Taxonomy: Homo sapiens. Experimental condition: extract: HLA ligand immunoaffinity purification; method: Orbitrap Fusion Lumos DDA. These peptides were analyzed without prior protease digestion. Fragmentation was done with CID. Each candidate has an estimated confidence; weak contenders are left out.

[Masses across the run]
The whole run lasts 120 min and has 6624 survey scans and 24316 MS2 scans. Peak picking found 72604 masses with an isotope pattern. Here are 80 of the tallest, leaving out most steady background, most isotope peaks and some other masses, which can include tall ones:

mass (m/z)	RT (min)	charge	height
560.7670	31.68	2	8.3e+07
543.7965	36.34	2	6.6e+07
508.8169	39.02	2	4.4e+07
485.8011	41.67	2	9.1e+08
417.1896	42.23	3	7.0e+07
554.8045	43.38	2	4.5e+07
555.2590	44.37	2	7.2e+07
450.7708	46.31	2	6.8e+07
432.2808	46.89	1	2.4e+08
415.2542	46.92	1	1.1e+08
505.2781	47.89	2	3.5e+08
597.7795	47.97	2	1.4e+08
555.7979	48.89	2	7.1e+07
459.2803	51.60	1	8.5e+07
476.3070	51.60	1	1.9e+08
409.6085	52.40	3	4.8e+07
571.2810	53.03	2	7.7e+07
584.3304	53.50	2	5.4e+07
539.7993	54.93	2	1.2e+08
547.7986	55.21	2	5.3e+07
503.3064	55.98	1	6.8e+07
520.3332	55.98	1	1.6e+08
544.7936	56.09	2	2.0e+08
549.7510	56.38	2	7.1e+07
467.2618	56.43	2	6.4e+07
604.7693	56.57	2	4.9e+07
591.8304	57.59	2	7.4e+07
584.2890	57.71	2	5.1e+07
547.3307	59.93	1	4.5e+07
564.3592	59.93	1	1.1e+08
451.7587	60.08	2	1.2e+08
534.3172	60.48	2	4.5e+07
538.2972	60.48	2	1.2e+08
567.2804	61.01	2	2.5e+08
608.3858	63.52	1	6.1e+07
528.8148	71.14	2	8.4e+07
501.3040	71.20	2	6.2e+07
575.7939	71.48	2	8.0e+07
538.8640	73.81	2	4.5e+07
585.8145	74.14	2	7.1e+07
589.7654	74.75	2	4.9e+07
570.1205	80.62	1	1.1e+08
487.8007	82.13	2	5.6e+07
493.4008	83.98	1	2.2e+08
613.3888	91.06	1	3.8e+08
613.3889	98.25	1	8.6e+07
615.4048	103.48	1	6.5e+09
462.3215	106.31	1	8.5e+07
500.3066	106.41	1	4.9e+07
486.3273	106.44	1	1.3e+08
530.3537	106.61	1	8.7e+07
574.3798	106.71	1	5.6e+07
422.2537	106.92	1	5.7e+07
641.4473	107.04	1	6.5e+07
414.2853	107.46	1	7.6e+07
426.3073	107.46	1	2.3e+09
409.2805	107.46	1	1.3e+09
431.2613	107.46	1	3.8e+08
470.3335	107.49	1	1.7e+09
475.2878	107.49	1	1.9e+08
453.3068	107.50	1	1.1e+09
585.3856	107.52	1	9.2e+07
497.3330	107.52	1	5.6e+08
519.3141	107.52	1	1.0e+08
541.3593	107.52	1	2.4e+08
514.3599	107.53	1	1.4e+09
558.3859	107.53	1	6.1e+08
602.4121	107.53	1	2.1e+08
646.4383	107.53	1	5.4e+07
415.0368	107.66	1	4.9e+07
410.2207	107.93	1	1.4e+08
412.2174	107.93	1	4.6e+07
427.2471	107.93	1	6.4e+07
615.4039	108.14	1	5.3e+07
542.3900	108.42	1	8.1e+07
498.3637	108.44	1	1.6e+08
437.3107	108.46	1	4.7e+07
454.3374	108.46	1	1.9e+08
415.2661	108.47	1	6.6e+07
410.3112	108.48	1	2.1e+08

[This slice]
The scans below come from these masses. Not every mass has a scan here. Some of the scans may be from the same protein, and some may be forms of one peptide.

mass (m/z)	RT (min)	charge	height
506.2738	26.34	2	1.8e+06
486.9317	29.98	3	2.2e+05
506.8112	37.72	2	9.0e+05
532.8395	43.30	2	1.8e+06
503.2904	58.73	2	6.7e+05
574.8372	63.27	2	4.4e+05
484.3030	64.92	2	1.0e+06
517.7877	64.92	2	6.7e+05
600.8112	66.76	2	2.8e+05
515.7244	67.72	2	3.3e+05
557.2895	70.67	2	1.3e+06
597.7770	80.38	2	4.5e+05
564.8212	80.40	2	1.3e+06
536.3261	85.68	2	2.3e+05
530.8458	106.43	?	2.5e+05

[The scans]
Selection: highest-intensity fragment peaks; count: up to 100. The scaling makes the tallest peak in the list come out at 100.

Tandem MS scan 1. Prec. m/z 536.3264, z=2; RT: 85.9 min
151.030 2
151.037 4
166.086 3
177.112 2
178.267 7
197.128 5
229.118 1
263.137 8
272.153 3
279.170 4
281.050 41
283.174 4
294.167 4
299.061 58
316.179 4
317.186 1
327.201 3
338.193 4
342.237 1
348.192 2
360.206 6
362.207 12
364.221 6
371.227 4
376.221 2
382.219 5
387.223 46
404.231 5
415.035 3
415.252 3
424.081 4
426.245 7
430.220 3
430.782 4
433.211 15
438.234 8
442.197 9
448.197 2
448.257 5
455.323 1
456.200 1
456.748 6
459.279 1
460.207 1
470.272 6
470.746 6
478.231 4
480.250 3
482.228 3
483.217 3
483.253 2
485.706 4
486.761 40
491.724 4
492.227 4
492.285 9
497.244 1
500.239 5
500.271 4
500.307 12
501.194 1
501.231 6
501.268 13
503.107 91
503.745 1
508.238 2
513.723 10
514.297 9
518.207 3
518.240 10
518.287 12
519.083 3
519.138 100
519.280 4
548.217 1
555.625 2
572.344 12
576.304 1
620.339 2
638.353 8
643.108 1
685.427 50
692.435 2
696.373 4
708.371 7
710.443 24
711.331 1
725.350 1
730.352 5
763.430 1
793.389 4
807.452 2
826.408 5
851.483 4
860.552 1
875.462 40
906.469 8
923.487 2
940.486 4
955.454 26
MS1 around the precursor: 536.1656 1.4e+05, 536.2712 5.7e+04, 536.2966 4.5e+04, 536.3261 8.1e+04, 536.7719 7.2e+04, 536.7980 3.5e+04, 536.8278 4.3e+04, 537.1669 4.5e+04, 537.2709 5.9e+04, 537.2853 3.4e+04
Annotation: y4 = 387.223, y5 +L = 500.307, y7 +PI = 710.443, b2 +VY = 263.137, b3 +V = 362.207, b5 +PI = 572.344, b6 +L = 685.427, y7-H2O = 692.435
Top hit: VYVPILPASL
Confidence: 0.90
Alternative assignments: none

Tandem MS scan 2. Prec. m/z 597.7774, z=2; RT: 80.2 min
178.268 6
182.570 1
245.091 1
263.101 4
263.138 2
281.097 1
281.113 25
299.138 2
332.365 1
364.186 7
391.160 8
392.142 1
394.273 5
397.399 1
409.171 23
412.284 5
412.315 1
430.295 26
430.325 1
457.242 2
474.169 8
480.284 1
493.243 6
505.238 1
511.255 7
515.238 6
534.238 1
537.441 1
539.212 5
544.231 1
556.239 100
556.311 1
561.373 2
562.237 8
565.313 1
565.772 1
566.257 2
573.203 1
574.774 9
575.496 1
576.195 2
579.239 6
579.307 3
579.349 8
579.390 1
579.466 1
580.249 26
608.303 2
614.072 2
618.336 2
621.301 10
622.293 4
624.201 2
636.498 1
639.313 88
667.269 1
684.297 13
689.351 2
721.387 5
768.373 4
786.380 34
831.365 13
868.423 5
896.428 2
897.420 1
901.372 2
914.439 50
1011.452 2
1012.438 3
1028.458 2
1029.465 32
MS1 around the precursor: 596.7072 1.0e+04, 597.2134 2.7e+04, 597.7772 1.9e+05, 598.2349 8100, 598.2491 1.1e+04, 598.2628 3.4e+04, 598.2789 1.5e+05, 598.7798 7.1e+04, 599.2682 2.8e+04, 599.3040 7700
Annotation: y2 +DF = 281.113, y3 +Q = 409.171, y4 +F = 556.239, y5 +Q = 684.297, y6 +F = 831.365, b2 +VY = 263.138, b3 +T = 364.186, b4 +F = 511.255, b5 +Q = 639.313, b6 +F = 786.380, b7 +Q = 914.439, b8 +D = 1029.465, y2-H2O = 263.101, y3-H2O = 391.160, y3-NH3 = 392.142, y4-NH3 = 539.212, y5-NH3 = 667.269, b4-H2O = 493.243, b5-H2O = 621.301, b6-H2O = 768.373, b7-H2O = 896.428, b7-NH3 = 897.420, b8-H2O = 1011.452, b8-NH3 = 1012.438
Top hit: VYTFQFQDF
Confidence: 0.99
Alternative assignments: none

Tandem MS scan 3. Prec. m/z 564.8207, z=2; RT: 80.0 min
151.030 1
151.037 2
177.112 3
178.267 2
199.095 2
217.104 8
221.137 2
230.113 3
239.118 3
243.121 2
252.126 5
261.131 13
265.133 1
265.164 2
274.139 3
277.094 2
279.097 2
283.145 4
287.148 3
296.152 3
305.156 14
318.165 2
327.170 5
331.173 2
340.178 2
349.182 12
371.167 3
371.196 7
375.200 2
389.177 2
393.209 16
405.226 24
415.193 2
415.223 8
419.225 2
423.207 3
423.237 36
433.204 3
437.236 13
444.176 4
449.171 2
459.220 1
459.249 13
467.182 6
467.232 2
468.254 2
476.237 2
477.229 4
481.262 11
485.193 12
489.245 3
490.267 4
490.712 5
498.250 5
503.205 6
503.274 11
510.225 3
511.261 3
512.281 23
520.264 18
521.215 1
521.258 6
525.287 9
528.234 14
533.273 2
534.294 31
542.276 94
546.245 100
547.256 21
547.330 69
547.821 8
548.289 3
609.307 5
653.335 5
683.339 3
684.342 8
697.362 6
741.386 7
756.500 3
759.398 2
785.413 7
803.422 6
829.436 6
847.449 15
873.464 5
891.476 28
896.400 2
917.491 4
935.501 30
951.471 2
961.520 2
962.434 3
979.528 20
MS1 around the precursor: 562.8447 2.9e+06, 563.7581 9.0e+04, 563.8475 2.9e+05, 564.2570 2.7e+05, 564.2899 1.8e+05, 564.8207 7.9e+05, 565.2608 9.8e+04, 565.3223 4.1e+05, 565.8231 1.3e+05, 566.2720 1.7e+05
Annotation: none
Top hit: none found

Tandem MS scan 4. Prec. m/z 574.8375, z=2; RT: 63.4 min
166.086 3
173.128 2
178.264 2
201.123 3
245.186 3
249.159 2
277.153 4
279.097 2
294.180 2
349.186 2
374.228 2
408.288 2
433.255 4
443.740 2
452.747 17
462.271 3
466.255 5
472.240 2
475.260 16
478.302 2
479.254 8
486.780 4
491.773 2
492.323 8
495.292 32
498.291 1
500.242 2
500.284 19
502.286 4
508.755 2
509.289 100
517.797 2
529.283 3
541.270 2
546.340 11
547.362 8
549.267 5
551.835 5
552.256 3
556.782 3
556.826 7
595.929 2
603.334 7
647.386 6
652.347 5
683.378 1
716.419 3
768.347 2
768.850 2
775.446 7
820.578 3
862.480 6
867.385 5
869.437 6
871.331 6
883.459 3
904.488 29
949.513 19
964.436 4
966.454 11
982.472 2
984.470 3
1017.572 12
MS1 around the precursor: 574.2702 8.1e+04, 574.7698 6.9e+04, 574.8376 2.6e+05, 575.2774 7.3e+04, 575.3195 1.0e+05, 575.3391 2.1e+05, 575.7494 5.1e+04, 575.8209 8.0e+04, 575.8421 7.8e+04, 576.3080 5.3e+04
Annotation: y2 +LL = 245.186, y3 +E = 374.228, y4 +Q = 502.286, y5 +T = 603.334, y6 +L = 716.419, b3 +RYL = 433.255, b4 +L = 546.340, b5 +T = 647.386, b6 +Q = 775.446, b7 +E = 904.488, b7²⁺ = 452.747, b8 +L = 1017.572, b8²⁺ = 509.289, b7-H2O²⁺ = 443.740, b8-H2O²⁺ = 500.284, internal-YL-CO = 249.159, internal-YL = 277.153, internal-LTQE = 472.240
Top hit: RYLLTQELL
Confidence: 0.99
Alternative assignments: none

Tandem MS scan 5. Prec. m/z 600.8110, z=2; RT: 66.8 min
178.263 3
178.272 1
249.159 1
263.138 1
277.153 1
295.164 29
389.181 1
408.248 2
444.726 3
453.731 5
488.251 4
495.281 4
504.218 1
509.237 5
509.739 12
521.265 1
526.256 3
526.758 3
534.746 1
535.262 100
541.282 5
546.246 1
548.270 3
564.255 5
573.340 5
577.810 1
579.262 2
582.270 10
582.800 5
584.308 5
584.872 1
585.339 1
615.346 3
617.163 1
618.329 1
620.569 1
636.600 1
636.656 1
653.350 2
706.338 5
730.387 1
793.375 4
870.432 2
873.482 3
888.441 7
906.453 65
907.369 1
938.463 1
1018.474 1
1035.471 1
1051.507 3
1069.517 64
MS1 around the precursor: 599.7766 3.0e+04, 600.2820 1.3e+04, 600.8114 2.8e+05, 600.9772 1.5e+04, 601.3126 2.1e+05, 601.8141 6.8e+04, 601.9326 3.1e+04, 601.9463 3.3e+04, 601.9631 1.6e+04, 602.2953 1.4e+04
Annotation: y2 +YI = 295.164, y3 +L = 408.248, y4 +S = 495.281, y6 +SA = 653.350, b5 = 548.270, b7 +SA = 706.338, b8 +S = 793.375, b9 +L = 906.453, b10 +Y = 1069.517, y2-H2O = 277.153, b9-H2O = 888.441, b10-H2O = 1051.507
Top hit: VPYSTSASLYI
Confidence: 0.99
Alternative assignments: none

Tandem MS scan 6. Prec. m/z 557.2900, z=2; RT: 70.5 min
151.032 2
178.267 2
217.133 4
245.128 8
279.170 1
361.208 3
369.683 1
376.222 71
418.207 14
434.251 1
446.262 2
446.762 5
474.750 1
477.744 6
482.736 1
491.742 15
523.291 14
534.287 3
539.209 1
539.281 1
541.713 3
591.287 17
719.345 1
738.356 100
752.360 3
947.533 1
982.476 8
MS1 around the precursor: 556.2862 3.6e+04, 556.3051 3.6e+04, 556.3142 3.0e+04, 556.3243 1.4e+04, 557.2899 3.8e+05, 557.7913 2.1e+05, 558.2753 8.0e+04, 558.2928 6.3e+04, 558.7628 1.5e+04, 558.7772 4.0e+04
Annotation: y2 +FL = 279.170, y3 +P = 376.222, y4 +F = 523.291, b5 = 591.287, b6 +F = 738.356, b6²⁺ = 369.683, b7²⁺ +P = 418.207, b8 +F = 982.476, b8²⁺ = 491.742, b8-H2O²⁺ = 482.736, internal-FP-CO = 217.133, internal-FP = 245.128
Top hit: RYEAAFPFL
Confidence: 0.99
Alternative assignments: none

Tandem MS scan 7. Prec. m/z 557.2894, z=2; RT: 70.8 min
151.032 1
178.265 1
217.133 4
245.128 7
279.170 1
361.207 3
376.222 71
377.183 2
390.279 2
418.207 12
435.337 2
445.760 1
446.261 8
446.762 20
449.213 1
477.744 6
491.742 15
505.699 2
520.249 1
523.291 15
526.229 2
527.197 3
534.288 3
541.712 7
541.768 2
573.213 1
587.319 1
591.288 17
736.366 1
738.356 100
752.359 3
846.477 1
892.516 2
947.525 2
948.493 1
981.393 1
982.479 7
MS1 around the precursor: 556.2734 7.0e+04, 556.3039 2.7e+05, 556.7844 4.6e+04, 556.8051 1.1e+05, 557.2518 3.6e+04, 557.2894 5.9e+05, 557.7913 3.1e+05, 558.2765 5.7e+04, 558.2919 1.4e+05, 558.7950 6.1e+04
Same precursor as scan 6 and at about the same time. Shared peaks include scan 6's b5, b6, b7²⁺, b8, b8²⁺, y2, y3 and y4.
Annotation: y2 +FL = 279.170, y3 +P = 376.222, y4 +F = 523.291, b3 +RYE = 449.213, b4 +A = 520.249, b5 +A = 591.288, b6 +F = 738.356, b7²⁺ +P = 418.207, b8 +F = 982.479, b8²⁺ = 491.742, internal-FP-CO = 217.133, internal-FP = 245.128
Top hit: RYEAAFPFL
Confidence: 0.99
Alternative assignments: none

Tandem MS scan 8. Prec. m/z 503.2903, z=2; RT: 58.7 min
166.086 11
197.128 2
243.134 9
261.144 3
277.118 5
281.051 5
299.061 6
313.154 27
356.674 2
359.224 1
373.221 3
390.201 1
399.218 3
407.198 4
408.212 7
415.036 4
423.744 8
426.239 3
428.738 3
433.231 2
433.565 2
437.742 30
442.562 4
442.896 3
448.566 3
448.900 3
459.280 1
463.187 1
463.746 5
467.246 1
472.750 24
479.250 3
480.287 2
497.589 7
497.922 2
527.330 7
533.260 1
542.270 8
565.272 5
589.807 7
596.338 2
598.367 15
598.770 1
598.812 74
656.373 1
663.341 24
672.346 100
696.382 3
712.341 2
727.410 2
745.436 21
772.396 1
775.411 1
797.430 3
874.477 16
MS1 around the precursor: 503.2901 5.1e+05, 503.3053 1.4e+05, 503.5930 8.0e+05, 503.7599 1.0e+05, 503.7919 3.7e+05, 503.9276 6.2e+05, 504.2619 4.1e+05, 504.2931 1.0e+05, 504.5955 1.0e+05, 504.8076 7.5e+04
Annotation: y2 +EL = 261.144, y3 +F = 408.212, y4 +A = 479.250, b5 = 527.330, b6 +A = 598.367, b7 +F = 745.436, b7²⁺ = 373.221, b8 +E = 874.477, b8²⁺ = 437.742, y2-H2O = 243.134, y3-H2O = 390.201, b8-H2O²⁺ = 428.738
Top hit: VRSALAFEL
Confidence: 0.99
Alternative assignments: none
Probably mixed in: RYSSAFTNRIFF/3 at m/z 503.59, with y1 = 166.086, y2 = 313.154, y3 = 426.239, b5 = 565.272, y5 = 696.382, b6 = 712.341, y6 = 797.430

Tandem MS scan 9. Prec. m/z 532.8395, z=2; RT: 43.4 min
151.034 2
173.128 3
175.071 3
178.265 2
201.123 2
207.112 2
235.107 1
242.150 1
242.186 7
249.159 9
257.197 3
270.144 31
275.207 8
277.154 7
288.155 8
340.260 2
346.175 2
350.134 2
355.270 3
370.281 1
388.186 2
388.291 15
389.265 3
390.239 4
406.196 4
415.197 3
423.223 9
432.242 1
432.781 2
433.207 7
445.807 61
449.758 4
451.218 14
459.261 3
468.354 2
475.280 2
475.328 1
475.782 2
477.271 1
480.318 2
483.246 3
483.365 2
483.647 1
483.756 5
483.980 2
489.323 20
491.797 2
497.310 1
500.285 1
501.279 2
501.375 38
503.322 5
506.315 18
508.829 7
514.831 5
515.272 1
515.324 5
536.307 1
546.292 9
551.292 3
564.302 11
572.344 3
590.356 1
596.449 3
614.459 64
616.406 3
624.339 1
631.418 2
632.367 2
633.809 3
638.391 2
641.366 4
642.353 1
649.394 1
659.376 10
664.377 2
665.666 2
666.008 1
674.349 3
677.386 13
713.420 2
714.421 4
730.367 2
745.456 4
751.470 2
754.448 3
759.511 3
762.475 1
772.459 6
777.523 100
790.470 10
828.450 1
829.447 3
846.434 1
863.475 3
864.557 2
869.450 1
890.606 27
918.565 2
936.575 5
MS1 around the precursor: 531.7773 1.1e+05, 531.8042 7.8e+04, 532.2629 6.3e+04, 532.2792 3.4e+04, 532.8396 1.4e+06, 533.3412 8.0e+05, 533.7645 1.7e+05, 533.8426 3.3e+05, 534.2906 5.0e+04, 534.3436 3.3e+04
Annotation: y2 +KK = 275.207, y3 +L = 388.291, y4 +I = 501.375, y5 +I = 614.459, y6 +Y = 777.523, y6²⁺ = 389.265, y7 +L = 890.606, y7²⁺ = 445.807, y8²⁺ +S = 489.323, b2 +SS = 175.071, b3 +L = 288.155, b4 +Y = 451.218, b5 +I = 564.302, b6 +I = 677.386, b7 +L = 790.470, b8 +K = 918.565, y2-H2O = 257.197, y3-H2O = 370.281, y4-H2O = 483.365, y8-H2O²⁺ = 480.318, b3-H2O = 270.144, b4-H2O = 433.207, b5-H2O = 546.292, b6-H2O = 659.376, b7-H2O = 772.459, a4 = 423.223, a5 = 536.307, a6 = 649.394, a7 = 762.475, internal-SL-CO = 173.128, internal-SL = 201.123, internal-LK = 242.186, internal-LY-CO = 249.159, internal-LY = 277.154, internal-IIL = 340.260, internal-ILK = 355.270, internal-LYI = 390.239, internal-IILK = 468.354, internal-SLYI = 477.271, internal-LYII = 503.322
Top hit: SSLYIILKK
Confidence: 0.99
Alternative assignments: none

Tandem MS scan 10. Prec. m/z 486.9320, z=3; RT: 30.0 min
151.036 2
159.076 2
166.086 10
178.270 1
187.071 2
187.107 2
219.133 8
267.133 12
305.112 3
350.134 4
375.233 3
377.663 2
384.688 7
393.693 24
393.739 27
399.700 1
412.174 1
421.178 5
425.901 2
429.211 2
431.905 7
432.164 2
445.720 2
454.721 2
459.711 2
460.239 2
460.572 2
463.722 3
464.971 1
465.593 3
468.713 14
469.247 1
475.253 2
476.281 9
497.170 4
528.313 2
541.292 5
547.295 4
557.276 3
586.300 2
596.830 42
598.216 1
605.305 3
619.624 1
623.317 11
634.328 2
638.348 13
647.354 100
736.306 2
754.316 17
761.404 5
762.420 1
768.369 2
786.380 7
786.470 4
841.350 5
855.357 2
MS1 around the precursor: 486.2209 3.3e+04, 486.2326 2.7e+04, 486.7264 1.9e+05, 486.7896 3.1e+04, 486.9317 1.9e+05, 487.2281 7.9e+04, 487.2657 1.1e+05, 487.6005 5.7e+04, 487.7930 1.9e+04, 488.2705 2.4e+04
Annotation: none
Top hit: unassigned
A peptide near this m/z would explain some peaks: DAYM(ox)TRSL/2 at m/z 486.73, with b2 = 187.071, y2 = 219.133, b3 = 350.134, y3 = 375.233, y4 = 476.281, b4 = 497.170, b5 = 598.216, y5 = 623.317, b6 = 754.316, y6 = 786.380, b7 = 841.350

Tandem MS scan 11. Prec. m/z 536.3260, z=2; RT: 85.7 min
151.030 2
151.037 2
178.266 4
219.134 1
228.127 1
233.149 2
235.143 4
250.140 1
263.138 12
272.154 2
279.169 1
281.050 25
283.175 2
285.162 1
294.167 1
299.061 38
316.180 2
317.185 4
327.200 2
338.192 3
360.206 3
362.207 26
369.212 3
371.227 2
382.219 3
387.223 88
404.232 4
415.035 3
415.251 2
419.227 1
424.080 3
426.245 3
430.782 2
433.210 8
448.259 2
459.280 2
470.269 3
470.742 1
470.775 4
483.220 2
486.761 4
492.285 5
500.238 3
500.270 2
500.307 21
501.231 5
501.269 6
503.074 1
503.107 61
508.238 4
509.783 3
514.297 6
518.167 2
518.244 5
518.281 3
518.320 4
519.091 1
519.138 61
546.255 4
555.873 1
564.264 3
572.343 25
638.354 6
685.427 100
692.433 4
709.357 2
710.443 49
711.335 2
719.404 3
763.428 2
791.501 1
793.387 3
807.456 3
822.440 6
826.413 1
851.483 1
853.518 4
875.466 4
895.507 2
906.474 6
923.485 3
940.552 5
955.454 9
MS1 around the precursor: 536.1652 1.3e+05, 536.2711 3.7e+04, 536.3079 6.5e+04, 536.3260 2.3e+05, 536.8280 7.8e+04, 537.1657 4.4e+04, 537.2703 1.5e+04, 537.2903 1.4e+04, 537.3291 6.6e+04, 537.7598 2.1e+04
The same precursor as scan 1 and at about the same time. Recurring here: that scan's b2, b3, b5, b6, y4, y5 and y7.
Annotation: y2 +SL = 219.134, y4 +PA = 387.223, y5 +L = 500.307, y7 +PI = 710.443, b2 +VY = 263.138, b3 +V = 362.207, b5 +PI = 572.343, b6 +L = 685.427, b8 +PA = 853.518, b9 +S = 940.552, y4-H2O = 369.212, y7-H2O = 692.433, y8-H2O = 791.501, a2 = 235.143
Top hit: VYVPILPASL
Confidence: 0.99
Alternative assignments: none

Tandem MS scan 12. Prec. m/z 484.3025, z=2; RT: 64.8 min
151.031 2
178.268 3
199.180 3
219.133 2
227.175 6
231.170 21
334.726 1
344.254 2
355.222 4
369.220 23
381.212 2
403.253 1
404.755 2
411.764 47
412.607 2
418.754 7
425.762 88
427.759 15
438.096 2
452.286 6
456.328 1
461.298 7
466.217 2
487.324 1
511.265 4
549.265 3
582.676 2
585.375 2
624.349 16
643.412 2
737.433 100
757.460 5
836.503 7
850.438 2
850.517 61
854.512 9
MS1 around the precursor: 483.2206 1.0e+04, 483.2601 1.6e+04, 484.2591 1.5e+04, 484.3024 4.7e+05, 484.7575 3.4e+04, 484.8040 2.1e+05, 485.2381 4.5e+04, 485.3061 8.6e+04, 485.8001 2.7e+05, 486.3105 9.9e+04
Annotation: y2 +IV = 231.170, y3 +L = 344.254, y6 +YHI = 757.460, y7 +P = 854.512, y7²⁺ = 427.759, b4 = 511.265, b5 +I = 624.349, b6 +L = 737.433, b6²⁺ = 369.220, b7 +I = 850.517, b7²⁺ = 425.762, internal-IL-CO = 199.180, internal-IL = 227.175
Top hit: IPYHILIV
Confidence: 0.99
Alternative assignments: none

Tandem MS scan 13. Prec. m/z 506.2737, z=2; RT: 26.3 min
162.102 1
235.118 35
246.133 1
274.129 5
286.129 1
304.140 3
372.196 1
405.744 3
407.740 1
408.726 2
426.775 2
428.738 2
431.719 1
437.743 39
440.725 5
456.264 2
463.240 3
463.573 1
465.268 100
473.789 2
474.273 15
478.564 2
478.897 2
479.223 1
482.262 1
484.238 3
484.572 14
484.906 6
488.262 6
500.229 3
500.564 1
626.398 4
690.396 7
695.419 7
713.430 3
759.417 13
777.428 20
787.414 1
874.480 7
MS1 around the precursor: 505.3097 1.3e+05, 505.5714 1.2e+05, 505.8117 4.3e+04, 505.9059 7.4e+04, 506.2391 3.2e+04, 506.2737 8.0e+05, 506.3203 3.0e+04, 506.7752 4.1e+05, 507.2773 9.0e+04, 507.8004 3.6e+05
Annotation: y6 = 690.396, y7 +S = 777.428, y8 +P = 874.480, y8²⁺ = 437.743, b2 +HP = 235.118, b8²⁺ = 440.725, y6-CH4SO = 626.398, y7-CH4SO = 713.430, y7-H2O = 759.417, y8-CH4SO²⁺ = 405.744, y8-H2O²⁺ = 428.738, b3-H2O = 304.140, b8-H2O²⁺ = 431.719, precursor-CH4SO²⁺ = 474.273, internal-IM(ox)RA = 488.262
Top hit: HPSIM(ox)RAAL
Confidence: 0.99
Alternative assignments: none

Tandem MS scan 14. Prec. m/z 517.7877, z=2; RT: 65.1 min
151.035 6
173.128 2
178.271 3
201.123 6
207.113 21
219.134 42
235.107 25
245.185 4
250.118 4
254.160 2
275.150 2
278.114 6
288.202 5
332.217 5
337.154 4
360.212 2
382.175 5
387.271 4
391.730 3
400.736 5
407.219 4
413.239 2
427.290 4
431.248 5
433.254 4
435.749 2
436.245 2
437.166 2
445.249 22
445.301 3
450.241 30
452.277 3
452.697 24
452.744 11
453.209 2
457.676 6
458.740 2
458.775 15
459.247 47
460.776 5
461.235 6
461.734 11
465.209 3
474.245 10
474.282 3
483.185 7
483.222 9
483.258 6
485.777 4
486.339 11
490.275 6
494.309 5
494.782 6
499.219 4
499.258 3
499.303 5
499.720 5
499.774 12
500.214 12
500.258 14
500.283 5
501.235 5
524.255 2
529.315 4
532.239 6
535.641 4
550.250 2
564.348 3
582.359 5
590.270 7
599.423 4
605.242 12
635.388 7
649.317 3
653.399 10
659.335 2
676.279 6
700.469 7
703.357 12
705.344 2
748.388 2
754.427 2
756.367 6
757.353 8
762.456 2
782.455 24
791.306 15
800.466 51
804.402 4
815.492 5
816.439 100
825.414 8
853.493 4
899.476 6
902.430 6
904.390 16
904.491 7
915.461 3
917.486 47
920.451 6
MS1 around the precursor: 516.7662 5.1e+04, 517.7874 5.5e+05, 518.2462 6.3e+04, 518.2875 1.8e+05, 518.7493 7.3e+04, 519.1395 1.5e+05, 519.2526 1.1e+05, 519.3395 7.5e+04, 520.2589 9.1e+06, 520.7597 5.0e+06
Annotation: y2 +TV = 219.134, y3 +L = 332.217, y4 +I = 445.301, y5 +H = 582.359, y6 +A = 653.399, y7 +F = 800.466, y7²⁺ = 400.736, b2 +YA = 235.107, b3 +F = 382.175, b4 +A = 453.209, b5 +H = 590.270, b6 +I = 703.357, b7 +L = 816.439, b8 +T = 917.486, b8²⁺ = 459.247, y2-H2O = 201.123, y4-H2O = 427.290, y5-H2O = 564.348, y6-H2O = 635.388, y7-H2O = 782.455, y7-H2O²⁺ = 391.730, y8-H2O = 853.493, b8-H2O = 899.476, b8-H2O²⁺ = 450.241, a2 = 207.113
Top hit: YAFAHILTV
Confidence: 0.99
Alternative assignments: none

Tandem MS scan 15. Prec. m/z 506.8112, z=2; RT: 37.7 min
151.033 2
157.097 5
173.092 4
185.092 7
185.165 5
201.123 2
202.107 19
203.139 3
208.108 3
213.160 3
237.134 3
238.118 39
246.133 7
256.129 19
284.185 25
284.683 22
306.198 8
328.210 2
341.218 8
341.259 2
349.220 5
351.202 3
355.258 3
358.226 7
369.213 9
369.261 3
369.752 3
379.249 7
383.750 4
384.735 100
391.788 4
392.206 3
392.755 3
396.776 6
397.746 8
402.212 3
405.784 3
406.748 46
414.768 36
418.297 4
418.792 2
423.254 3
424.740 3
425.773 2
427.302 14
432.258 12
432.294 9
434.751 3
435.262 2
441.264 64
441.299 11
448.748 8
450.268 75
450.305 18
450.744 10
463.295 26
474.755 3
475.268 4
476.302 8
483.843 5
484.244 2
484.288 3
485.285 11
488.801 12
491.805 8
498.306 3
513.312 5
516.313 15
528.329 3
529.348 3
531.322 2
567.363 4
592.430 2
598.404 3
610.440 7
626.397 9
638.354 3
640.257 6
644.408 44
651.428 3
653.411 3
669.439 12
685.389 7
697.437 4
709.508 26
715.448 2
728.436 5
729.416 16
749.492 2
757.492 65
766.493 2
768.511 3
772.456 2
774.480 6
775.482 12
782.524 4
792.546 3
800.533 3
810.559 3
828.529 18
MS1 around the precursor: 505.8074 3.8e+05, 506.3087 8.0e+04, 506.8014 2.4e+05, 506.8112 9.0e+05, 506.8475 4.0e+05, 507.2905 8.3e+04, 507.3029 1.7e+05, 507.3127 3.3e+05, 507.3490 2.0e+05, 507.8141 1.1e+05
Annotation: y4 = 516.313, y5 +K = 644.408, y6 +L = 757.492, y6²⁺ = 379.249, y7 +A = 828.529, y7²⁺ = 414.768, y8²⁺ +P = 463.295, b2 +SP = 185.092, b3 +A = 256.129, b4 +L = 369.213, b6 +KR = 653.411, b7 +L = 766.493, b7²⁺ = 383.750, b8²⁺ +D = 441.264, y4-H2O = 498.306, y5-H2O = 626.397, b3-H2O = 238.118, b4-H2O = 351.202, b8-H2O²⁺ = 432.258, a2 = 157.097, a4 = 341.218, internal-KRLD = 513.312
Top hit: SPALKRLDL
Confidence: 0.99
Alternative assignments: none

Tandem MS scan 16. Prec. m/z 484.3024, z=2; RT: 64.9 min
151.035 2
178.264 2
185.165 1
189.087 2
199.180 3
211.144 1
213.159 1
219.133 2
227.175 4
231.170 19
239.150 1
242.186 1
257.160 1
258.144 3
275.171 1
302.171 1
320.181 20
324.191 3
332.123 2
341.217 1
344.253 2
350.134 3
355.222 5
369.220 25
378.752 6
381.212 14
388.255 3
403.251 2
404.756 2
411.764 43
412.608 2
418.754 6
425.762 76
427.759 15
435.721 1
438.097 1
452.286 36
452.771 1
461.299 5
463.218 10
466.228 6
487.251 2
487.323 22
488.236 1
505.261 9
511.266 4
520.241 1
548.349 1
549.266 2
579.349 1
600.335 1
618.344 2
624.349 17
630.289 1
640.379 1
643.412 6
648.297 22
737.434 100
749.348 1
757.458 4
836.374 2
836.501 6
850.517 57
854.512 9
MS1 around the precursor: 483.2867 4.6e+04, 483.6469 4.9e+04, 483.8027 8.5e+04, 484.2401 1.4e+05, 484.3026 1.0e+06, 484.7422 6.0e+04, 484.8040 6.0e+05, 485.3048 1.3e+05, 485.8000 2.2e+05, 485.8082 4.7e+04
The same precursor as scan 12 and at about the same time. Recurring here: that scan's b6²⁺, b7, b7²⁺, y2, y3, y6, y7 and y7²⁺.
Annotation: y2 +IV = 231.170, y3 +L = 344.253, y6 +YHI = 757.458, y7 +P = 854.512, y7²⁺ = 427.759, b2 +IP = 211.144, b4 +YH = 511.266, b5 +I = 624.349, b6 +L = 737.434, b6²⁺ = 369.220, b7 +I = 850.517, b7²⁺ = 425.762, y2-H2O = 213.159, internal-IL-CO = 199.180, internal-IL = 227.175
Top hit: IPYHILIV
Confidence: 0.99
Alternative assignments: none

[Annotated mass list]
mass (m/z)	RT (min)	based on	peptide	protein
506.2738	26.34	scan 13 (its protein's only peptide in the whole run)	HPSIM(ox)RAAL	LRP1 (rests on one peptide)
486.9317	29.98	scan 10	unknown	-
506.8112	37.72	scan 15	SPALKRLDL	COG1
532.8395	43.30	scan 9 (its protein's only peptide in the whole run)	SSLYIILKK	NUP205 (rests on one peptide)
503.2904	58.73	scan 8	VRSALAFEL	C8orf82
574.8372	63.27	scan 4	RYLLTQELL	PIEZO1
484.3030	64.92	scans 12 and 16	IPYHILIV	DENND5A
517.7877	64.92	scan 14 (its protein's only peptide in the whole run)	YAFAHILTV	TMEM127 (rests on one peptide)
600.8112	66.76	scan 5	VPYSTSASLYI	BCAT1
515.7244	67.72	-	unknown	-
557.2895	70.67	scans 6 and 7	RYEAAFPFL	C8orf82
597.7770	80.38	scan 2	VYTFQFQDF	PIEZO1
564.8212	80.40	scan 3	unknown	-
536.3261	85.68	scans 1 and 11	VYVPILPASL	DENND5A (or a close relative)
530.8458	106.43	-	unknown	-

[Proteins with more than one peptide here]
- Scans 1, 11, 12 and 16: 2 peptides of DENN domain-containing protein 5A (DENND5A, Q6IQ26). These scans cover residues 340-349 and 954-961 of its 1287 residues. 1 of the peptides could also come from a close relative.
- Scans 2 and 4: 2 peptides of Piezo-type mechanosensitive ion channel component 1 (PIEZO1, Q92508). These scans cover residues 644-652 and 1547-1555 of its 2521 residues.
- Scans 6, 7 and 8: 2 peptides of UPF0598 protein C8orf82 (C8orf82, Q6P1X6). These scans cover residues 87-95 and 168-176 of its 216 residues.